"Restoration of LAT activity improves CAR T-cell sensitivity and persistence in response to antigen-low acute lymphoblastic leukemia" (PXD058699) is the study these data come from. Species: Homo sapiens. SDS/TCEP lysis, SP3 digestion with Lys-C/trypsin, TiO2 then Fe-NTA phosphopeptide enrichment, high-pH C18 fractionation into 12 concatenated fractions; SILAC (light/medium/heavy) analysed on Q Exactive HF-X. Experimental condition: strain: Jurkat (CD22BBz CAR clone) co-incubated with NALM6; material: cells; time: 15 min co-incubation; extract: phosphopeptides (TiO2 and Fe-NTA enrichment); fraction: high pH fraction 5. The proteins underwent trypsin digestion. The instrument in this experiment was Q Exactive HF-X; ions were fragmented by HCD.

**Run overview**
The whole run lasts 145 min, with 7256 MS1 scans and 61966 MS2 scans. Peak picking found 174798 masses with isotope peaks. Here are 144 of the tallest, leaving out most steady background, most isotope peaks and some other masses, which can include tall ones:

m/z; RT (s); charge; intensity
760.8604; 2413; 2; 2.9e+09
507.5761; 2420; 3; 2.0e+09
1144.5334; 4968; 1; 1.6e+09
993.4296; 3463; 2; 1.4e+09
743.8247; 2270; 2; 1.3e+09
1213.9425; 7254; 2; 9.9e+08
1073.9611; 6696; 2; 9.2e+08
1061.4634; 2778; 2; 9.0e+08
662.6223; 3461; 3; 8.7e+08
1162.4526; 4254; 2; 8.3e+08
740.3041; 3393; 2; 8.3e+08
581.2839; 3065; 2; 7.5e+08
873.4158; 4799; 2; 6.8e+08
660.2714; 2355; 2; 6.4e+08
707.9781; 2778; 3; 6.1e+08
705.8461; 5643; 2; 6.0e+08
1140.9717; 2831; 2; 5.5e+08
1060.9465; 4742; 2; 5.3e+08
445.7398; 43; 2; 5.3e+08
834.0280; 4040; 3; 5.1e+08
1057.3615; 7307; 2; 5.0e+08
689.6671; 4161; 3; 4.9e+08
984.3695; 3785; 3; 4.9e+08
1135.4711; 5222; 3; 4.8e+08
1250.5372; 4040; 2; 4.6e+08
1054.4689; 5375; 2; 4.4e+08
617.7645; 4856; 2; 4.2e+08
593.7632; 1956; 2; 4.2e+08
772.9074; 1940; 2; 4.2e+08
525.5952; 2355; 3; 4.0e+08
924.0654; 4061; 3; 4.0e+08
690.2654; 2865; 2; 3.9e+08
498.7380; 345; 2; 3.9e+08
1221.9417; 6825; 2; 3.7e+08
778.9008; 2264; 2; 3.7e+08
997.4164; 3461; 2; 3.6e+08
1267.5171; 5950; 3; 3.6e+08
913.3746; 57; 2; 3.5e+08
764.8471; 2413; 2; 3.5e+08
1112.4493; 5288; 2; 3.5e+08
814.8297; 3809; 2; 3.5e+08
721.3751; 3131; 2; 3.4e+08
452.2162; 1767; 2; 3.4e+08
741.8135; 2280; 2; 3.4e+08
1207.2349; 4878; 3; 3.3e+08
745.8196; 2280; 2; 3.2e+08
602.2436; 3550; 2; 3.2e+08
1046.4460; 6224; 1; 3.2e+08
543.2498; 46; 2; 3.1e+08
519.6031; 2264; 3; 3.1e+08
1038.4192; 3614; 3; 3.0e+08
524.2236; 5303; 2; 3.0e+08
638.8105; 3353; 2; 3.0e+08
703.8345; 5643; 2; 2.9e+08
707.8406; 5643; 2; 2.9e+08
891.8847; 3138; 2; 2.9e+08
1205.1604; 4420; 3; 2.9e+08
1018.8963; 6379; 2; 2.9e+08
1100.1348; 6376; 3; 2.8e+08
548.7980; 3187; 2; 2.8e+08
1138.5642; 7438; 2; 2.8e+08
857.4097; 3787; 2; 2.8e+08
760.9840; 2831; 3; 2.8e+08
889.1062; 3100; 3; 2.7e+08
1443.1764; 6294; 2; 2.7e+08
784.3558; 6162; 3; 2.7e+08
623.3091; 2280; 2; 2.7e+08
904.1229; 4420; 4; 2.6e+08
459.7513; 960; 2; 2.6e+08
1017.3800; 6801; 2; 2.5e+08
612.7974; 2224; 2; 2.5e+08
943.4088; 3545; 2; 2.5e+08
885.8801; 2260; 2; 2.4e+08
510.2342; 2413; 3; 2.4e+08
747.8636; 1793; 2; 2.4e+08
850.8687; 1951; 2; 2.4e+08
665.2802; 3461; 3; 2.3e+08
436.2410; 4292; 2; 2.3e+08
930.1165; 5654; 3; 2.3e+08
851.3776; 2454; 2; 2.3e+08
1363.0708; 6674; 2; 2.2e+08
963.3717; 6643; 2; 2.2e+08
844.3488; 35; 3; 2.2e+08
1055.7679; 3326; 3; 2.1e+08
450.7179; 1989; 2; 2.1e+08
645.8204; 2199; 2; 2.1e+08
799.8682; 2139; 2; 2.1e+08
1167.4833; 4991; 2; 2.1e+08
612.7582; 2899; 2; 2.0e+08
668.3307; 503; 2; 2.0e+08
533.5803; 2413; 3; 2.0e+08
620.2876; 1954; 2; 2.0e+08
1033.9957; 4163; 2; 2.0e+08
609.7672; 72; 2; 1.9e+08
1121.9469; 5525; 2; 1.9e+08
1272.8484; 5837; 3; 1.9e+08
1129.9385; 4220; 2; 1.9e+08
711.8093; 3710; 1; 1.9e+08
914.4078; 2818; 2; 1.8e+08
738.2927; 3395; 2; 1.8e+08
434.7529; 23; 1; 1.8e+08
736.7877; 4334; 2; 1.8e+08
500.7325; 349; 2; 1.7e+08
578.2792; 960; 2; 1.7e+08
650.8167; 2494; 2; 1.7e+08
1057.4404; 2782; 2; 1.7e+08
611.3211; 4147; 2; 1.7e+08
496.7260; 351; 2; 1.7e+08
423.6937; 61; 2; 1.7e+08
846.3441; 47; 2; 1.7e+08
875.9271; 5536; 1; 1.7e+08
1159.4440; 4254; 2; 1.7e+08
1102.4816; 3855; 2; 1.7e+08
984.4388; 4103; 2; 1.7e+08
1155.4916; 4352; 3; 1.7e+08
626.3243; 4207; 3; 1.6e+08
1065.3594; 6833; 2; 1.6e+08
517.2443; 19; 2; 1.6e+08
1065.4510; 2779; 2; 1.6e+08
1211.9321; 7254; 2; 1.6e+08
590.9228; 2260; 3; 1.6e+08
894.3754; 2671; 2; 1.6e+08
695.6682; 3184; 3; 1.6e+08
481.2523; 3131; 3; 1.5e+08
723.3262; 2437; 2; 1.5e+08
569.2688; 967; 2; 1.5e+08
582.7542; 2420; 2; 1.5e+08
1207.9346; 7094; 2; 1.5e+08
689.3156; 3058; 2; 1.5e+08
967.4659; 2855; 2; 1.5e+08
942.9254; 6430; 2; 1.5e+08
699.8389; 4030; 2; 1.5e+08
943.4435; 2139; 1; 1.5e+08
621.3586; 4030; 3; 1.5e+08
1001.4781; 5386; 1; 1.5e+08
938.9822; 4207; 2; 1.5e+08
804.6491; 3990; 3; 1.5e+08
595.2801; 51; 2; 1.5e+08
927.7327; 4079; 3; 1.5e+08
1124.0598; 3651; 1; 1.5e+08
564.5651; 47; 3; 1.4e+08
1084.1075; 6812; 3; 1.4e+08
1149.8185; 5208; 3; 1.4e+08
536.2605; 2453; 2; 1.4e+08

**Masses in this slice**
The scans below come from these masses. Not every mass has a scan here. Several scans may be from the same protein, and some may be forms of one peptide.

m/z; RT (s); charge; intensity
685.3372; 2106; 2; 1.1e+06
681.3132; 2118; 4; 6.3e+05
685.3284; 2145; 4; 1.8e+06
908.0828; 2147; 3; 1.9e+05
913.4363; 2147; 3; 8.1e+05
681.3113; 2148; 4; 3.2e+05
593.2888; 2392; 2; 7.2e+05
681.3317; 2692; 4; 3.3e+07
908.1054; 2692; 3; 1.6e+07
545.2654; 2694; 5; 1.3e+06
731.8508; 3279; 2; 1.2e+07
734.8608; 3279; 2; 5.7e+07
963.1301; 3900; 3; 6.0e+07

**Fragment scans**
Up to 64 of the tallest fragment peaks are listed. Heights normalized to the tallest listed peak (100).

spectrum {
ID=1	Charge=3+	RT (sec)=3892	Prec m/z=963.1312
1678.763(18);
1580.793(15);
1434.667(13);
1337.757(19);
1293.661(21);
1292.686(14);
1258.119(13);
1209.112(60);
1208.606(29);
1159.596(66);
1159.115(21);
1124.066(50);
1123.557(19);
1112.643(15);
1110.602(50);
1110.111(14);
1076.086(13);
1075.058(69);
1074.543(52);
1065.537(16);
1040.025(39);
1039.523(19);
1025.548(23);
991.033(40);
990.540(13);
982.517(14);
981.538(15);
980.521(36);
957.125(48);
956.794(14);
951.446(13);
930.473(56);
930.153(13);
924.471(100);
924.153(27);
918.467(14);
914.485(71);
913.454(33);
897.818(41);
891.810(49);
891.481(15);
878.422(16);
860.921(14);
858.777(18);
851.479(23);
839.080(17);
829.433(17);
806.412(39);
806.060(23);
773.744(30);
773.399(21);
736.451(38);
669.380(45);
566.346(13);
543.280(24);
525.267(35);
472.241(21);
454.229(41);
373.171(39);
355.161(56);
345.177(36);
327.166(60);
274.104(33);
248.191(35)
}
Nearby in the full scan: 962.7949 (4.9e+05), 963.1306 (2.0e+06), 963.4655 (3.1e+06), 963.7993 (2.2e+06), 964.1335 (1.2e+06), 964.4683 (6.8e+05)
Interpretation: ESGVVAVS[Phospho]PEK[Label:2H(4)]SES[Phospho]PQK[Label:2H(4)]EDGLSSQLK[Label:2H(4)] (fair, 65%); alternatively ESGVVAVS[Phospho]PEK[Label:2H(4)]S[Phospho]ESPQK[Label:2H(4)]EDGLSSQLK[Label:2H(4)] (speculative, 30%)
The doubt is over which residue is modified.
From: Msx2-interacting protein (SPEN, Q96T58)
What each peak is for the first candidate:
| m/z | ion |
|---|---|
| 274.104 | b3 |
| 345.177 | a4 |
| 355.161 | b4-H2O |
| 373.171 | b4 |
| 454.229 | b5-H2O |
| 472.241 | b5 |
| 525.267 | b6-H2O |
| 543.280 | b6 |
| 566.346 | y5 |
| 669.380 | y12++ |
| 736.451 | y7 |
| 851.479 | y8 |
| 860.921 | y15++ |
| 918.467 | y16-NH3++ |
| 930.473 | parent-H3PO4+++ |
| 957.125 | parent-H2O+++ |
| 980.521 | y9 |
| 991.033 | y18-H3PO4++ |
| 1040.025 | y18++ |
| 1074.543 | y19-H3PO4++ |
| 1112.643 | y10 |
| 1124.066 | y20-H3PO4++ |
| 1159.596 | y21-H3PO4++ |
| 1258.119 | y22++ |
| 1337.757 | y12 |

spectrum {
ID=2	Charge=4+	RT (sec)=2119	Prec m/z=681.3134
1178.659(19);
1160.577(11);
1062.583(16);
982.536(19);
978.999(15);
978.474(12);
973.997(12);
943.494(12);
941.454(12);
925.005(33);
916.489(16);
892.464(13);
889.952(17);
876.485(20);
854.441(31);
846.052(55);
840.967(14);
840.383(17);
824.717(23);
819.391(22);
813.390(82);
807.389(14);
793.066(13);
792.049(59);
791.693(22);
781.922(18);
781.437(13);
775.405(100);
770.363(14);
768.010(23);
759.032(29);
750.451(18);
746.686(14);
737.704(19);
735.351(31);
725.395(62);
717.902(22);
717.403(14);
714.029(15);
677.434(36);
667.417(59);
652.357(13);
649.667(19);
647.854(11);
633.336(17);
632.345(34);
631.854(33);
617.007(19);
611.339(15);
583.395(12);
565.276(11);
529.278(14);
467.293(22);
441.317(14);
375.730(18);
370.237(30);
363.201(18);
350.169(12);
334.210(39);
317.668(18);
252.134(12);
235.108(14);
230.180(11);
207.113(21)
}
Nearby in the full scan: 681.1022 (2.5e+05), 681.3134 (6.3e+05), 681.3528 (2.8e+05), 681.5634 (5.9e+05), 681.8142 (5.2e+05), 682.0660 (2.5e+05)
Interpretation: SVYATM[Oxidation]GDHENRS[Phospho]PVKEPVEQPR (good, 90%)
From: Msx2-interacting protein (SPEN, Q96T58)
What each peak is:
| m/z | ion |
|---|---|
| 350.169 | b3 |
| 363.201 | y6++ |
| 529.278 | y4 |
| 725.395 | y6 |
| 768.010 | y19+++ |
| 791.693 | y20+++ |
| 846.052 | y21+++ |
| 854.441 | y7 |
| 892.464 | y15-H3PO4++ |
| 941.454 | y15++ |
| 982.536 | y8 |
| 1178.659 | y10 |

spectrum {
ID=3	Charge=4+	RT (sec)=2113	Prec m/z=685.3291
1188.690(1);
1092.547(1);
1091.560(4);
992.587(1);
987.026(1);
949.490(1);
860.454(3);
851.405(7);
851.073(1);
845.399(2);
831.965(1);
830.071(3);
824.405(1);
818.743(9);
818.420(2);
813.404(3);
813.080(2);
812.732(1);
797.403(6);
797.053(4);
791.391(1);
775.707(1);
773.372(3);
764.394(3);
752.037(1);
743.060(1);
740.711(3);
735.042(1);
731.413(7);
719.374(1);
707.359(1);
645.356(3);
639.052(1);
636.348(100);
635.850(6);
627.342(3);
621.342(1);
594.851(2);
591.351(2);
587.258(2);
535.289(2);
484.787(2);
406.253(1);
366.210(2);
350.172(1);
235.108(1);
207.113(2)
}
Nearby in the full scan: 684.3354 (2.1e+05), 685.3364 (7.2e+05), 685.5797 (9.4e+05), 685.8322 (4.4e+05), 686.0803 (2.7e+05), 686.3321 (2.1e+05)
Against scan 2, this peptide measures about 16.06 Da heavier. Recurring here: scan 2's b3. Moved by the same mass, divided by the ion's charge: scan 2's y15++ to 949.490, y19+++ to 773.372, y20+++ to 797.053, y21+++ to 851.405.
Interpretation: SVYATM[Oxidation]GDHENR[Label:13C(6)]S[Phospho]PVK[Label:2H(4)]EPVEQPR[Label:13C(6)] (firm, 98%)
From: Msx2-interacting protein (SPEN, Q96T58)
What each peak is:
| m/z | ion |
|---|---|
| 350.172 | b3 |
| 366.210 | y6++ |
| 406.253 | y3 |
| 535.289 | y4 |
| 594.851 | y10++ |
| 731.413 | y6 |
| 773.372 | y19+++ |
| 797.053 | y20+++ |
| 831.965 | y14-H3PO4++ |
| 851.405 | y21+++ |
| 860.454 | y7 |
| 949.490 | y15++ |
| 992.587 | y8 |
| 1188.690 | y10 |

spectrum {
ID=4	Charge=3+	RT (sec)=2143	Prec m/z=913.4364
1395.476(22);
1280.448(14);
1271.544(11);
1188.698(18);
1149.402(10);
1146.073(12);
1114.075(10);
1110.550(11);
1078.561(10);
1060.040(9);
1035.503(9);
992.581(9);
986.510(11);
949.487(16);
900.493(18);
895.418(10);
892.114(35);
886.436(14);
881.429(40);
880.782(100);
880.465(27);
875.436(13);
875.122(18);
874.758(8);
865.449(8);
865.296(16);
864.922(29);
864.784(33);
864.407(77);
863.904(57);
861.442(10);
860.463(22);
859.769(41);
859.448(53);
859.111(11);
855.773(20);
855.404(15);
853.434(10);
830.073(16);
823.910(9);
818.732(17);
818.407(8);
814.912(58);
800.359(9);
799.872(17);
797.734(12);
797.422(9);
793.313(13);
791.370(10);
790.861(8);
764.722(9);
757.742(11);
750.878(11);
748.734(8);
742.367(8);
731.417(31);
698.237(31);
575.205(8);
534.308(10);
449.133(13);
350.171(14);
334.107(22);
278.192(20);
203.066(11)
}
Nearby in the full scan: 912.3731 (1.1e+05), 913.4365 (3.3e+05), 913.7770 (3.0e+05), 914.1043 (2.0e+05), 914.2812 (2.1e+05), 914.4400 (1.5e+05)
Same neutral mass as scan 3, in a different charge state. Shared peaks include that scan's b3, y6, y7, y8, y10 and y15++.
Interpretation: SVYATM[Oxidation]GDHENR[Label:13C(6)]S[Phospho]PVK[Label:2H(4)]EPVEQPR[Label:13C(6)] (good, 90%)
From: Msx2-interacting protein (SPEN, Q96T58)
What each peak is:
| m/z | ion |
|---|---|
| 278.192 | y2 |
| 350.171 | b3 |
| 731.417 | y6 |
| 860.463 | y7 |
| 880.782 | parent-H3PO4+++ |
| 900.493 | y15-H3PO4++ |
| 949.487 | y15++ |
| 986.510 | y17-H3PO4++ |
| 992.581 | y8 |
| 1035.503 | y17++ |
| 1060.040 | y18-H3PO4++ |
| 1110.550 | y19-H3PO4++ |
| 1146.073 | y20-H3PO4++ |
| 1188.698 | y10 |

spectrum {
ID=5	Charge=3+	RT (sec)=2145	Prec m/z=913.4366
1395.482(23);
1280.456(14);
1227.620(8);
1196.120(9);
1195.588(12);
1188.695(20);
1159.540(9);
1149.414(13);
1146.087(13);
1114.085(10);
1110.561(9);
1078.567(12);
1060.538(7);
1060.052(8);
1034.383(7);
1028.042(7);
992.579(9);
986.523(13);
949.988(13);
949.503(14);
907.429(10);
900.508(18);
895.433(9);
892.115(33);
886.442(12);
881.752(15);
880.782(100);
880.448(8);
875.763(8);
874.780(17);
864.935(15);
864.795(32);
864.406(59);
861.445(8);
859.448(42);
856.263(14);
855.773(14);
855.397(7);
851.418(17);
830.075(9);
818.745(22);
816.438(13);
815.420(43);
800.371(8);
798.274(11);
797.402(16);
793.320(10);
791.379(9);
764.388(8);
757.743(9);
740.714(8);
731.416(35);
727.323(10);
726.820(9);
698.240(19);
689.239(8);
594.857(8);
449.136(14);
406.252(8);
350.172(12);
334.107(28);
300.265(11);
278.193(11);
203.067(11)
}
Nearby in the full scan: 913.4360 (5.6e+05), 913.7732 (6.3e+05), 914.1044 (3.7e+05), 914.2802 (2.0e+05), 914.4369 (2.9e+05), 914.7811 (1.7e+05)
The same precursor as scan 4 and at about the same time. Shared peaks include that scan's b3, y2, y6, y8 and y10.
Interpretation: SVYATM[Oxidation]GDHENR[Label:13C(6)]S[Phospho]PVK[Label:2H(4)]EPVEQPR[Label:13C(6)] (firm, 99%)
From: Msx2-interacting protein (SPEN, Q96T58)
What each peak is:
| m/z | ion |
|---|---|
| 278.193 | y2 |
| 350.172 | b3 |
| 406.252 | y3 |
| 594.857 | y10++ |
| 726.820 | b13-H3PO4++ |
| 727.323 | b13-H3PO4++ M+1 |
| 731.416 | y6 |
| 816.438 | y13++ |
| 880.782 | parent-H3PO4+++ |
| 900.508 | y15-H3PO4++ |
| 907.429 | parent-H2O+++ |
| 986.523 | y17-H3PO4++ |
| 992.579 | y8 |
| 1060.052 | y18-H3PO4++ |
| 1110.561 | y19-H3PO4++ |
| 1146.087 | y20-H3PO4++ |
| 1188.695 | y10 |
| 1227.620 | y21-H3PO4++ |

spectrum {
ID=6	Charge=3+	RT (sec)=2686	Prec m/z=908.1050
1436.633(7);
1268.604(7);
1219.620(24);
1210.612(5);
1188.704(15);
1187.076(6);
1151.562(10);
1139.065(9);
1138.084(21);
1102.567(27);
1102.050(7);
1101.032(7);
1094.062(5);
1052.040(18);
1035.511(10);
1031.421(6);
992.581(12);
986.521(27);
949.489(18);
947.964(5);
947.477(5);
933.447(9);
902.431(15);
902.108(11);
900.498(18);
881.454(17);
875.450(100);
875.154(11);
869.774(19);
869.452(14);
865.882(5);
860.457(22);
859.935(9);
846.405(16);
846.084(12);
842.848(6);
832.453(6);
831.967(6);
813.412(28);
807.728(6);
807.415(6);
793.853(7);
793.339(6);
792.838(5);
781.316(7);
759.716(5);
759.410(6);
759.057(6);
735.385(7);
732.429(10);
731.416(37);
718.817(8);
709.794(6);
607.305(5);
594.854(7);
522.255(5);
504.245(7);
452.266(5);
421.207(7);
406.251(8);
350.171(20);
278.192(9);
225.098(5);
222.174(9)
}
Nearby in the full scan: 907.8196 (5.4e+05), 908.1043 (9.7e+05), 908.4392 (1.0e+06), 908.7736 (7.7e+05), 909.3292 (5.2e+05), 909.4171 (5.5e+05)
Against scan 3, the neutral mass is about 15.99 Da lighter. Recurring here: that scan's b3, y3, y6, y7, y8, y10, y10++ and y15++.
Interpretation: SVYATMGDHENR[Label:13C(6)]S[Phospho]PVK[Label:2H(4)]EPVEQPR[Label:13C(6)] (firm, 99%)
From: Msx2-interacting protein (SPEN, Q96T58)
What each peak is:
| m/z | ion |
|---|---|
| 278.192 | y2 |
| 350.171 | b3 |
| 406.251 | y3 |
| 421.207 | b4 |
| 504.245 | b5-H2O |
| 522.255 | b5 |
| 594.854 | y10++ |
| 718.817 | b13-H3PO4++ |
| 731.416 | y6 |
| 759.410 | y12++ |
| 831.967 | y14-H3PO4++ |
| 860.457 | y7 |
| 875.450 | parent-H3PO4+++ |
| 900.498 | y15-H3PO4++ |
| 902.108 | parent-H2O+++ |
| 902.431 | parent-NH3+++ |
| 949.489 | y15++ |
| 986.521 | y17-H3PO4++ |
| 992.581 | y8 |
| 1035.511 | y17++ |
| 1052.040 | y18-H3PO4++ |
| 1101.032 | y18++ |
| 1102.567 | y19-H3PO4++ |
| 1138.084 | y20-H3PO4++ |
| 1151.562 | y19++ |
| 1187.076 | y20++ |
| 1188.704 | y10 |
| 1219.620 | y21-H3PO4++ |
| 1268.604 | y21++ |
| 1436.633 | b13-H3PO4 |

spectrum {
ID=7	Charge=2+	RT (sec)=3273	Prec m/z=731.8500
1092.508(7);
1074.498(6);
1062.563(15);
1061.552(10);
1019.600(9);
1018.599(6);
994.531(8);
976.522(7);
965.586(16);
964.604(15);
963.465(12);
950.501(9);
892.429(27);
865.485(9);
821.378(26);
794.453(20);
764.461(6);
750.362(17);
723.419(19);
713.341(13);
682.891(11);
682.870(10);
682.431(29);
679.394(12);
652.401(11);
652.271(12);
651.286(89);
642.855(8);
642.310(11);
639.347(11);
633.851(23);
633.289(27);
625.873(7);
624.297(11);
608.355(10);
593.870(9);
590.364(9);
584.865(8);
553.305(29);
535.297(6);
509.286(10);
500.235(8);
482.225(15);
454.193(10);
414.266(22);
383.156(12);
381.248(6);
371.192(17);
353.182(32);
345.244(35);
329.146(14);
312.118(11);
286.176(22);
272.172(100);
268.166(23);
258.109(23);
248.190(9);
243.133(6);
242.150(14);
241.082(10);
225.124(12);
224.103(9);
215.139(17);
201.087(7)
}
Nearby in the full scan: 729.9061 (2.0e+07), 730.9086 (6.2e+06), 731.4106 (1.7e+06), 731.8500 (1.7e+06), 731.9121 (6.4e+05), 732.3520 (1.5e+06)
Interpretation: ELQEAAAVPTT[Phospho]PR (good, 90%); alternatively ELQEAAAVPT[Phospho]TPR (speculative, 5%)
The doubt is over which residue is modified.
From: Msx2-interacting protein (SPEN, Q96T58)
What each peak is for the first candidate:
| m/z | ion |
|---|---|
| 201.087 | internal EA |
| 215.139 | a2 |
| 225.124 | b2-H2O |
| 242.150 | internal LQ |
| 243.133 | b2 |
| 258.109 | internal QE |
| 268.166 | internal AVP |
| 272.172 | y2 |
| 329.146 | internal QEA |
| 353.182 | b3-H2O |
| 371.192 | b3 |
| 482.225 | b4-H2O |
| 500.235 | b4 |
| 553.305 | y5-H3PO4 |
| 624.297 | b6-H2O |
| 642.310 | b6 |
| 651.286 | y5 |
| 713.341 | b7 |
| 723.419 | y7-H3PO4 |
| 794.453 | y8-H3PO4 |
| 865.485 | y9-H3PO4 |
| 892.429 | y8 |
| 963.465 | y9 |
| 994.531 | y10-H3PO4 |
| 1074.498 | y10-H2O |
| 1092.508 | y10 |

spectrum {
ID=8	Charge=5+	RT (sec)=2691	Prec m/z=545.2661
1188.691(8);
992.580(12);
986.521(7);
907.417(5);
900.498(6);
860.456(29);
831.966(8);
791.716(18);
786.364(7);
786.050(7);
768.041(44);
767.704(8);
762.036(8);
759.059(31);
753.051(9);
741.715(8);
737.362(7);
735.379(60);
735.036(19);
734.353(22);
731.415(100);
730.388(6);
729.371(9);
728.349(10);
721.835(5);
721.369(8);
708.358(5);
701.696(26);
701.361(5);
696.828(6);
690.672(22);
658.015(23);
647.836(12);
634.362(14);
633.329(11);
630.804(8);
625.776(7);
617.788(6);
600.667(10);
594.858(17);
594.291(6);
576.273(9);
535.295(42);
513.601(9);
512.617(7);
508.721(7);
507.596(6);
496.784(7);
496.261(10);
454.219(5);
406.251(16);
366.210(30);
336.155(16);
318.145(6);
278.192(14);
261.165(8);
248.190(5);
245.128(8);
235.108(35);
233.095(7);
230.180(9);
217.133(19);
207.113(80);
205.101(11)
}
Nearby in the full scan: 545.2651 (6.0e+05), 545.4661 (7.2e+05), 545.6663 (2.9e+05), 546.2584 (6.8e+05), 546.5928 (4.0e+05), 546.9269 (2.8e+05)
Same neutral mass as scan 6, in a different charge state and at about the same time. Shared peaks include that scan's y2, y3, y6, y7, y8, y10 and y10++.
Interpretation: SVYATMGDHENR[Label:13C(6)]S[Phospho]PVK[Label:2H(4)]EPVEQPR[Label:13C(6)] (firm, 98%)
From: Msx2-interacting protein (SPEN, Q96T58)
What each peak is:
| m/z | ion |
|---|---|
| 205.101 | internal TM-CO |
| 207.113 | internal YA-CO |
| 233.095 | internal TM |
| 235.108 | internal YA |
| 261.165 | y2-NH3 |
| 278.192 | y2 |
| 318.145 | internal YAT-H2O |
| 336.155 | internal YAT |
| 366.210 | y6++ |
| 406.251 | y3 |
| 496.784 | y8++ |
| 535.295 | y4 |
| 594.858 | y10++ |
| 633.329 | y15+++ |
| 634.362 | y5 |
| 690.672 | y17+++ |
| 731.415 | y6 |
| 734.353 | y18+++ |
| 768.041 | y19+++ |
| 791.716 | y20+++ |
| 831.966 | y14-H3PO4++ |
| 860.456 | y7 |
| 900.498 | y15-H3PO4++ |
| 986.521 | y17-H3PO4++ |
| 992.580 | y8 |
| 1188.691 | y10 |

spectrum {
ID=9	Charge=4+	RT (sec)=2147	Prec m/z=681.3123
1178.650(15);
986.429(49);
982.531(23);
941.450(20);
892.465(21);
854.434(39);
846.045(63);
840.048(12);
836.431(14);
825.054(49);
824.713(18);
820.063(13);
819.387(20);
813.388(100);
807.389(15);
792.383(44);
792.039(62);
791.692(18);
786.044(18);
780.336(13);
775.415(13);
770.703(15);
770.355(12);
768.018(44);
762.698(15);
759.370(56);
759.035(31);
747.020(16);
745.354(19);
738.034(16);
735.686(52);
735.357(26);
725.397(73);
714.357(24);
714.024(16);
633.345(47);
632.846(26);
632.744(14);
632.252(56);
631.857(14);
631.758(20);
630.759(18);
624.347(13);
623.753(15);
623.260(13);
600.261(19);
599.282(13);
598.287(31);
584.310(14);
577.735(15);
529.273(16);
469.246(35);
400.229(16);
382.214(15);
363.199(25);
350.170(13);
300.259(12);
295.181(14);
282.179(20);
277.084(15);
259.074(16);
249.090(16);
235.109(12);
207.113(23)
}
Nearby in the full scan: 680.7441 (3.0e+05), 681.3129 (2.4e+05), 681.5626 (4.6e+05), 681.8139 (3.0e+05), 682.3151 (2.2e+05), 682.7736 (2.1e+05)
The same precursor as scan 2 and at about the same time. The peaks in common include that scan's y6++, y7, y8, y10, y15++, y19+++, y20+++ and y21+++.
Interpretation: SVYATM[Oxidation]GDHENRS[Phospho]PVKEPVEQPR (good, 95%)
From: Msx2-interacting protein (SPEN, Q96T58)
What each peak is:
| m/z | ion |
|---|---|
| 350.170 | b3 |
| 363.199 | y6++ |
| 400.229 | y3 |
| 529.273 | y4 |
| 725.397 | y6 |
| 768.018 | y19+++ |
| 791.692 | y20+++ |
| 836.431 | y7-H2O |
| 846.045 | y21+++ |
| 854.434 | y7 |
| 892.465 | y15-H3PO4++ |
| 941.450 | y15++ |
| 982.531 | y8 |
| 1178.650 | y10 |

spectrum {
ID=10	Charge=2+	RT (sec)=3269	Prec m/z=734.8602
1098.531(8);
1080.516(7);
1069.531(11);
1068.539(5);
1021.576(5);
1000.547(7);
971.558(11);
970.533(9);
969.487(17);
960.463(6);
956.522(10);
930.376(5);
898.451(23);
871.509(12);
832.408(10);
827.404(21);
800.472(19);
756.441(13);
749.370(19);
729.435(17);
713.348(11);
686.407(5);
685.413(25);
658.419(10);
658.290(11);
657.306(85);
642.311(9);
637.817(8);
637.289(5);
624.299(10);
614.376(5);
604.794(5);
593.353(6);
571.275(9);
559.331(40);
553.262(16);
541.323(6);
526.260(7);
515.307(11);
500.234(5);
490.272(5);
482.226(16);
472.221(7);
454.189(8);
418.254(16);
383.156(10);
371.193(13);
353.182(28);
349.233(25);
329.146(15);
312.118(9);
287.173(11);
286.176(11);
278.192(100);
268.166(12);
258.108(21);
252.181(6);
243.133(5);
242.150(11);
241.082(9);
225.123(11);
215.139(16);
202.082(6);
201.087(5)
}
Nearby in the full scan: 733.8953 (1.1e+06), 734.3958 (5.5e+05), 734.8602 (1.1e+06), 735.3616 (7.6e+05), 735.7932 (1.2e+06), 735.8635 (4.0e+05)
Relative to scan 7, the neutral mass is about 6.02 Da heavier. Shared peaks include scan 7's b2, b3, b4, b6 and b7. Moved by the same mass: scan 7's y2 to 278.192, y5 to 657.306, y8 to 898.451, y9 to 969.487, y10 to 1098.531.
Interpretation: ELQEAAAVPTT[Phospho]PR[Label:13C(6)] (good, 90%); alternatively ELQEAAAVPT[Phospho]TPR[Label:13C(6)] (speculative, 10%)
The doubt is over which residue is modified.
From: Msx2-interacting protein (SPEN, Q96T58)
What each peak is for the first candidate:
| m/z | ion |
|---|---|
| 201.087 | internal EA |
| 215.139 | a2 |
| 225.123 | b2-H2O |
| 242.150 | internal LQ |
| 243.133 | b2 |
| 258.108 | internal QE |
| 268.166 | internal AVP |
| 278.192 | y2 |
| 329.146 | internal QEA |
| 353.182 | b3-H2O |
| 371.193 | b3 |
| 482.226 | b4-H2O |
| 500.234 | b4 |
| 553.262 | b5-H2O |
| 559.331 | y5-H3PO4 |
| 571.275 | b5 |
| 604.794 | y11-H2O++ |
| 624.299 | b6-H2O |
| 642.311 | b6 |
| 657.306 | y5 |
| 713.348 | b7 |
| 729.435 | y7-H3PO4 |
| 800.472 | y8-H3PO4 |
| 827.404 | y7 |
| 871.509 | y9-H3PO4 |
| 898.451 | y8 |
| 969.487 | y9 |
| 1000.547 | y10-H3PO4 |
| 1080.516 | y10-H2O |
| 1098.531 | y10 |

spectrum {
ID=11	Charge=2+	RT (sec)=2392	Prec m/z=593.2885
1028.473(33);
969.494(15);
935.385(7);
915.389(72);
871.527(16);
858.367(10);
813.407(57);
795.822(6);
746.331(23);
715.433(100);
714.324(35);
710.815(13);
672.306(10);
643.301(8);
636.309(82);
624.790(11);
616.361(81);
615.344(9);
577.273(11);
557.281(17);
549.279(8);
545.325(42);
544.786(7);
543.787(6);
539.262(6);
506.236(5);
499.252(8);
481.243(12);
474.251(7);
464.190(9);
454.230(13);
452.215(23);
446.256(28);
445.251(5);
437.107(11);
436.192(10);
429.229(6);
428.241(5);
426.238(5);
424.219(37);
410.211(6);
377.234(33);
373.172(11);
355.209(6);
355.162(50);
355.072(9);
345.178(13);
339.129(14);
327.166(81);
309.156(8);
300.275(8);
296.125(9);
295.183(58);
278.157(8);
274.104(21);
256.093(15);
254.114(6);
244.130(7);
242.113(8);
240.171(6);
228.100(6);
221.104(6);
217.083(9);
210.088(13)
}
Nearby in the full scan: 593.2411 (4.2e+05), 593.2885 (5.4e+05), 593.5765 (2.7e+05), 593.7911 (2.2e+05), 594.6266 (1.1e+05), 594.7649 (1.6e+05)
Interpretation: ESGVVAVS[Phospho]PEK[Label:2H(4)] (firm, 99%)
From: Msx2-interacting protein (SPEN, Q96T58)
What each peak is:
| m/z | ion |
|---|---|
| 217.083 | b2 |
| 244.130 | internal SGV |
| 256.093 | b3-H2O |
| 274.104 | b3 |
| 345.178 | a4 |
| 355.162 | b4-H2O |
| 373.172 | b4 |
| 377.234 | y3 |
| 446.256 | y4-H3PO4 |
| 454.230 | b5-H2O |
| 545.325 | y5-H3PO4 |
| 616.361 | y6-H3PO4 |
| 643.301 | y5 |
| 715.433 | y7-H3PO4 |
| 813.407 | y7 |
| 871.527 | y9-H3PO4 |
| 969.494 | y9 |

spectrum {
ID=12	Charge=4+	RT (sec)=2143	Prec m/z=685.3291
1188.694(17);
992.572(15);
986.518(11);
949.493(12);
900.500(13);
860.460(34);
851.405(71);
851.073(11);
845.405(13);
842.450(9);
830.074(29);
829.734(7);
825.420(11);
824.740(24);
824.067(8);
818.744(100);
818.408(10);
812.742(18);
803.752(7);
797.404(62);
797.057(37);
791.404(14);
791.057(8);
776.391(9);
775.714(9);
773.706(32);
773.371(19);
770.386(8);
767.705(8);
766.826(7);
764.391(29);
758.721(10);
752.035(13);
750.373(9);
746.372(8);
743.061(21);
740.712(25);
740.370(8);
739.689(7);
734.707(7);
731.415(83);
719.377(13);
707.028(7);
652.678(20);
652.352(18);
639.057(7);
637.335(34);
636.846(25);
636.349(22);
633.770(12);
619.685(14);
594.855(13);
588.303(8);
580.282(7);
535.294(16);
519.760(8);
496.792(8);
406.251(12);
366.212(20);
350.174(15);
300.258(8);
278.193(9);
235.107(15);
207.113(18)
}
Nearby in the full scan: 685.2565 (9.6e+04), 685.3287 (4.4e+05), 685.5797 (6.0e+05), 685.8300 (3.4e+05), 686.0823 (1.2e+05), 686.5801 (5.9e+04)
Same precursor as scan 3. Recurring here: that scan's y7, y8, y10, y10++, y15++, y19+++, y20+++ and y21+++.
Interpretation: SVYATM[Oxidation]GDHENR[Label:13C(6)]S[Phospho]PVK[Label:2H(4)]EPVEQPR[Label:13C(6)] (firm, 99%)
From: Msx2-interacting protein (SPEN, Q96T58)
What each peak is:
| m/z | ion |
|---|---|
| 278.193 | y2 |
| 350.174 | b3 |
| 366.212 | y6++ |
| 406.251 | y3 |
| 496.792 | y8++ |
| 535.294 | y4 |
| 594.855 | y10++ |
| 731.415 | y6 |
| 739.689 | y18+++ |
| 773.371 | y19+++ |
| 773.706 | y19+++ M+1 |
| 797.057 | y20+++ |
| 842.450 | y7-H2O |
| 851.405 | y21+++ |
| 860.460 | y7 |
| 900.500 | y15-H3PO4++ |
| 949.493 | y15++ |
| 986.518 | y17-H3PO4++ |
| 992.572 | y8 |
| 1188.694 | y10 |

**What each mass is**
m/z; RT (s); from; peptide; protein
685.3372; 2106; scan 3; SVYATM[Oxidation]GDHENR[Label:13C(6)]S[Phospho]PVK[Label:2H(4)]EPVEQPR[Label:13C(6)]; SPEN
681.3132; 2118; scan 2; SVYATM[Oxidation]GDHENRS[Phospho]PVKEPVEQPR; SPEN
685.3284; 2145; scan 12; SVYATM[Oxidation]GDHENR[Label:13C(6)]S[Phospho]PVK[Label:2H(4)]EPVEQPR[Label:13C(6)]; SPEN
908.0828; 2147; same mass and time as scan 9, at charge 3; SVYATM[Oxidation]GDHENRS[Phospho]PVKEPVEQPR; SPEN
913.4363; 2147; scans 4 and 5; SVYATM[Oxidation]GDHENR[Label:13C(6)]S[Phospho]PVK[Label:2H(4)]EPVEQPR[Label:13C(6)]; SPEN
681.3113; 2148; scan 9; SVYATM[Oxidation]GDHENRS[Phospho]PVKEPVEQPR; SPEN
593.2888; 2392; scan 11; ESGVVAVS[Phospho]PEK[Label:2H(4)]; SPEN
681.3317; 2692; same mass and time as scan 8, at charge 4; SVYATMGDHENR[Label:13C(6)]S[Phospho]PVK[Label:2H(4)]EPVEQPR[Label:13C(6)]; SPEN
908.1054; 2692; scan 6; SVYATMGDHENR[Label:13C(6)]S[Phospho]PVK[Label:2H(4)]EPVEQPR[Label:13C(6)]; SPEN
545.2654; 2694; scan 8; SVYATMGDHENR[Label:13C(6)]S[Phospho]PVK[Label:2H(4)]EPVEQPR[Label:13C(6)]; SPEN
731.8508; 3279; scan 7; ELQEAAAVPTT[Phospho]PR (site uncertain); SPEN
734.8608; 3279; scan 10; ELQEAAAVPTT[Phospho]PR[Label:13C(6)] (site uncertain); SPEN
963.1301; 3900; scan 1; ESGVVAVS[Phospho]PEK[Label:2H(4)]SES[Phospho]PQK[Label:2H(4)]EDGLSSQLK[Label:2H(4)] (site uncertain); SPEN

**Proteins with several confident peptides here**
- Scans 1, 2, 3, 4, 5, 6, 7, 8, 9, 10, 11 and 12: 4 peptides of Msx2-interacting protein (SPEN, Q96T58). These scans cover residues 1906-1928, 1937-1949 and 2113-2138 of its 3664 residues.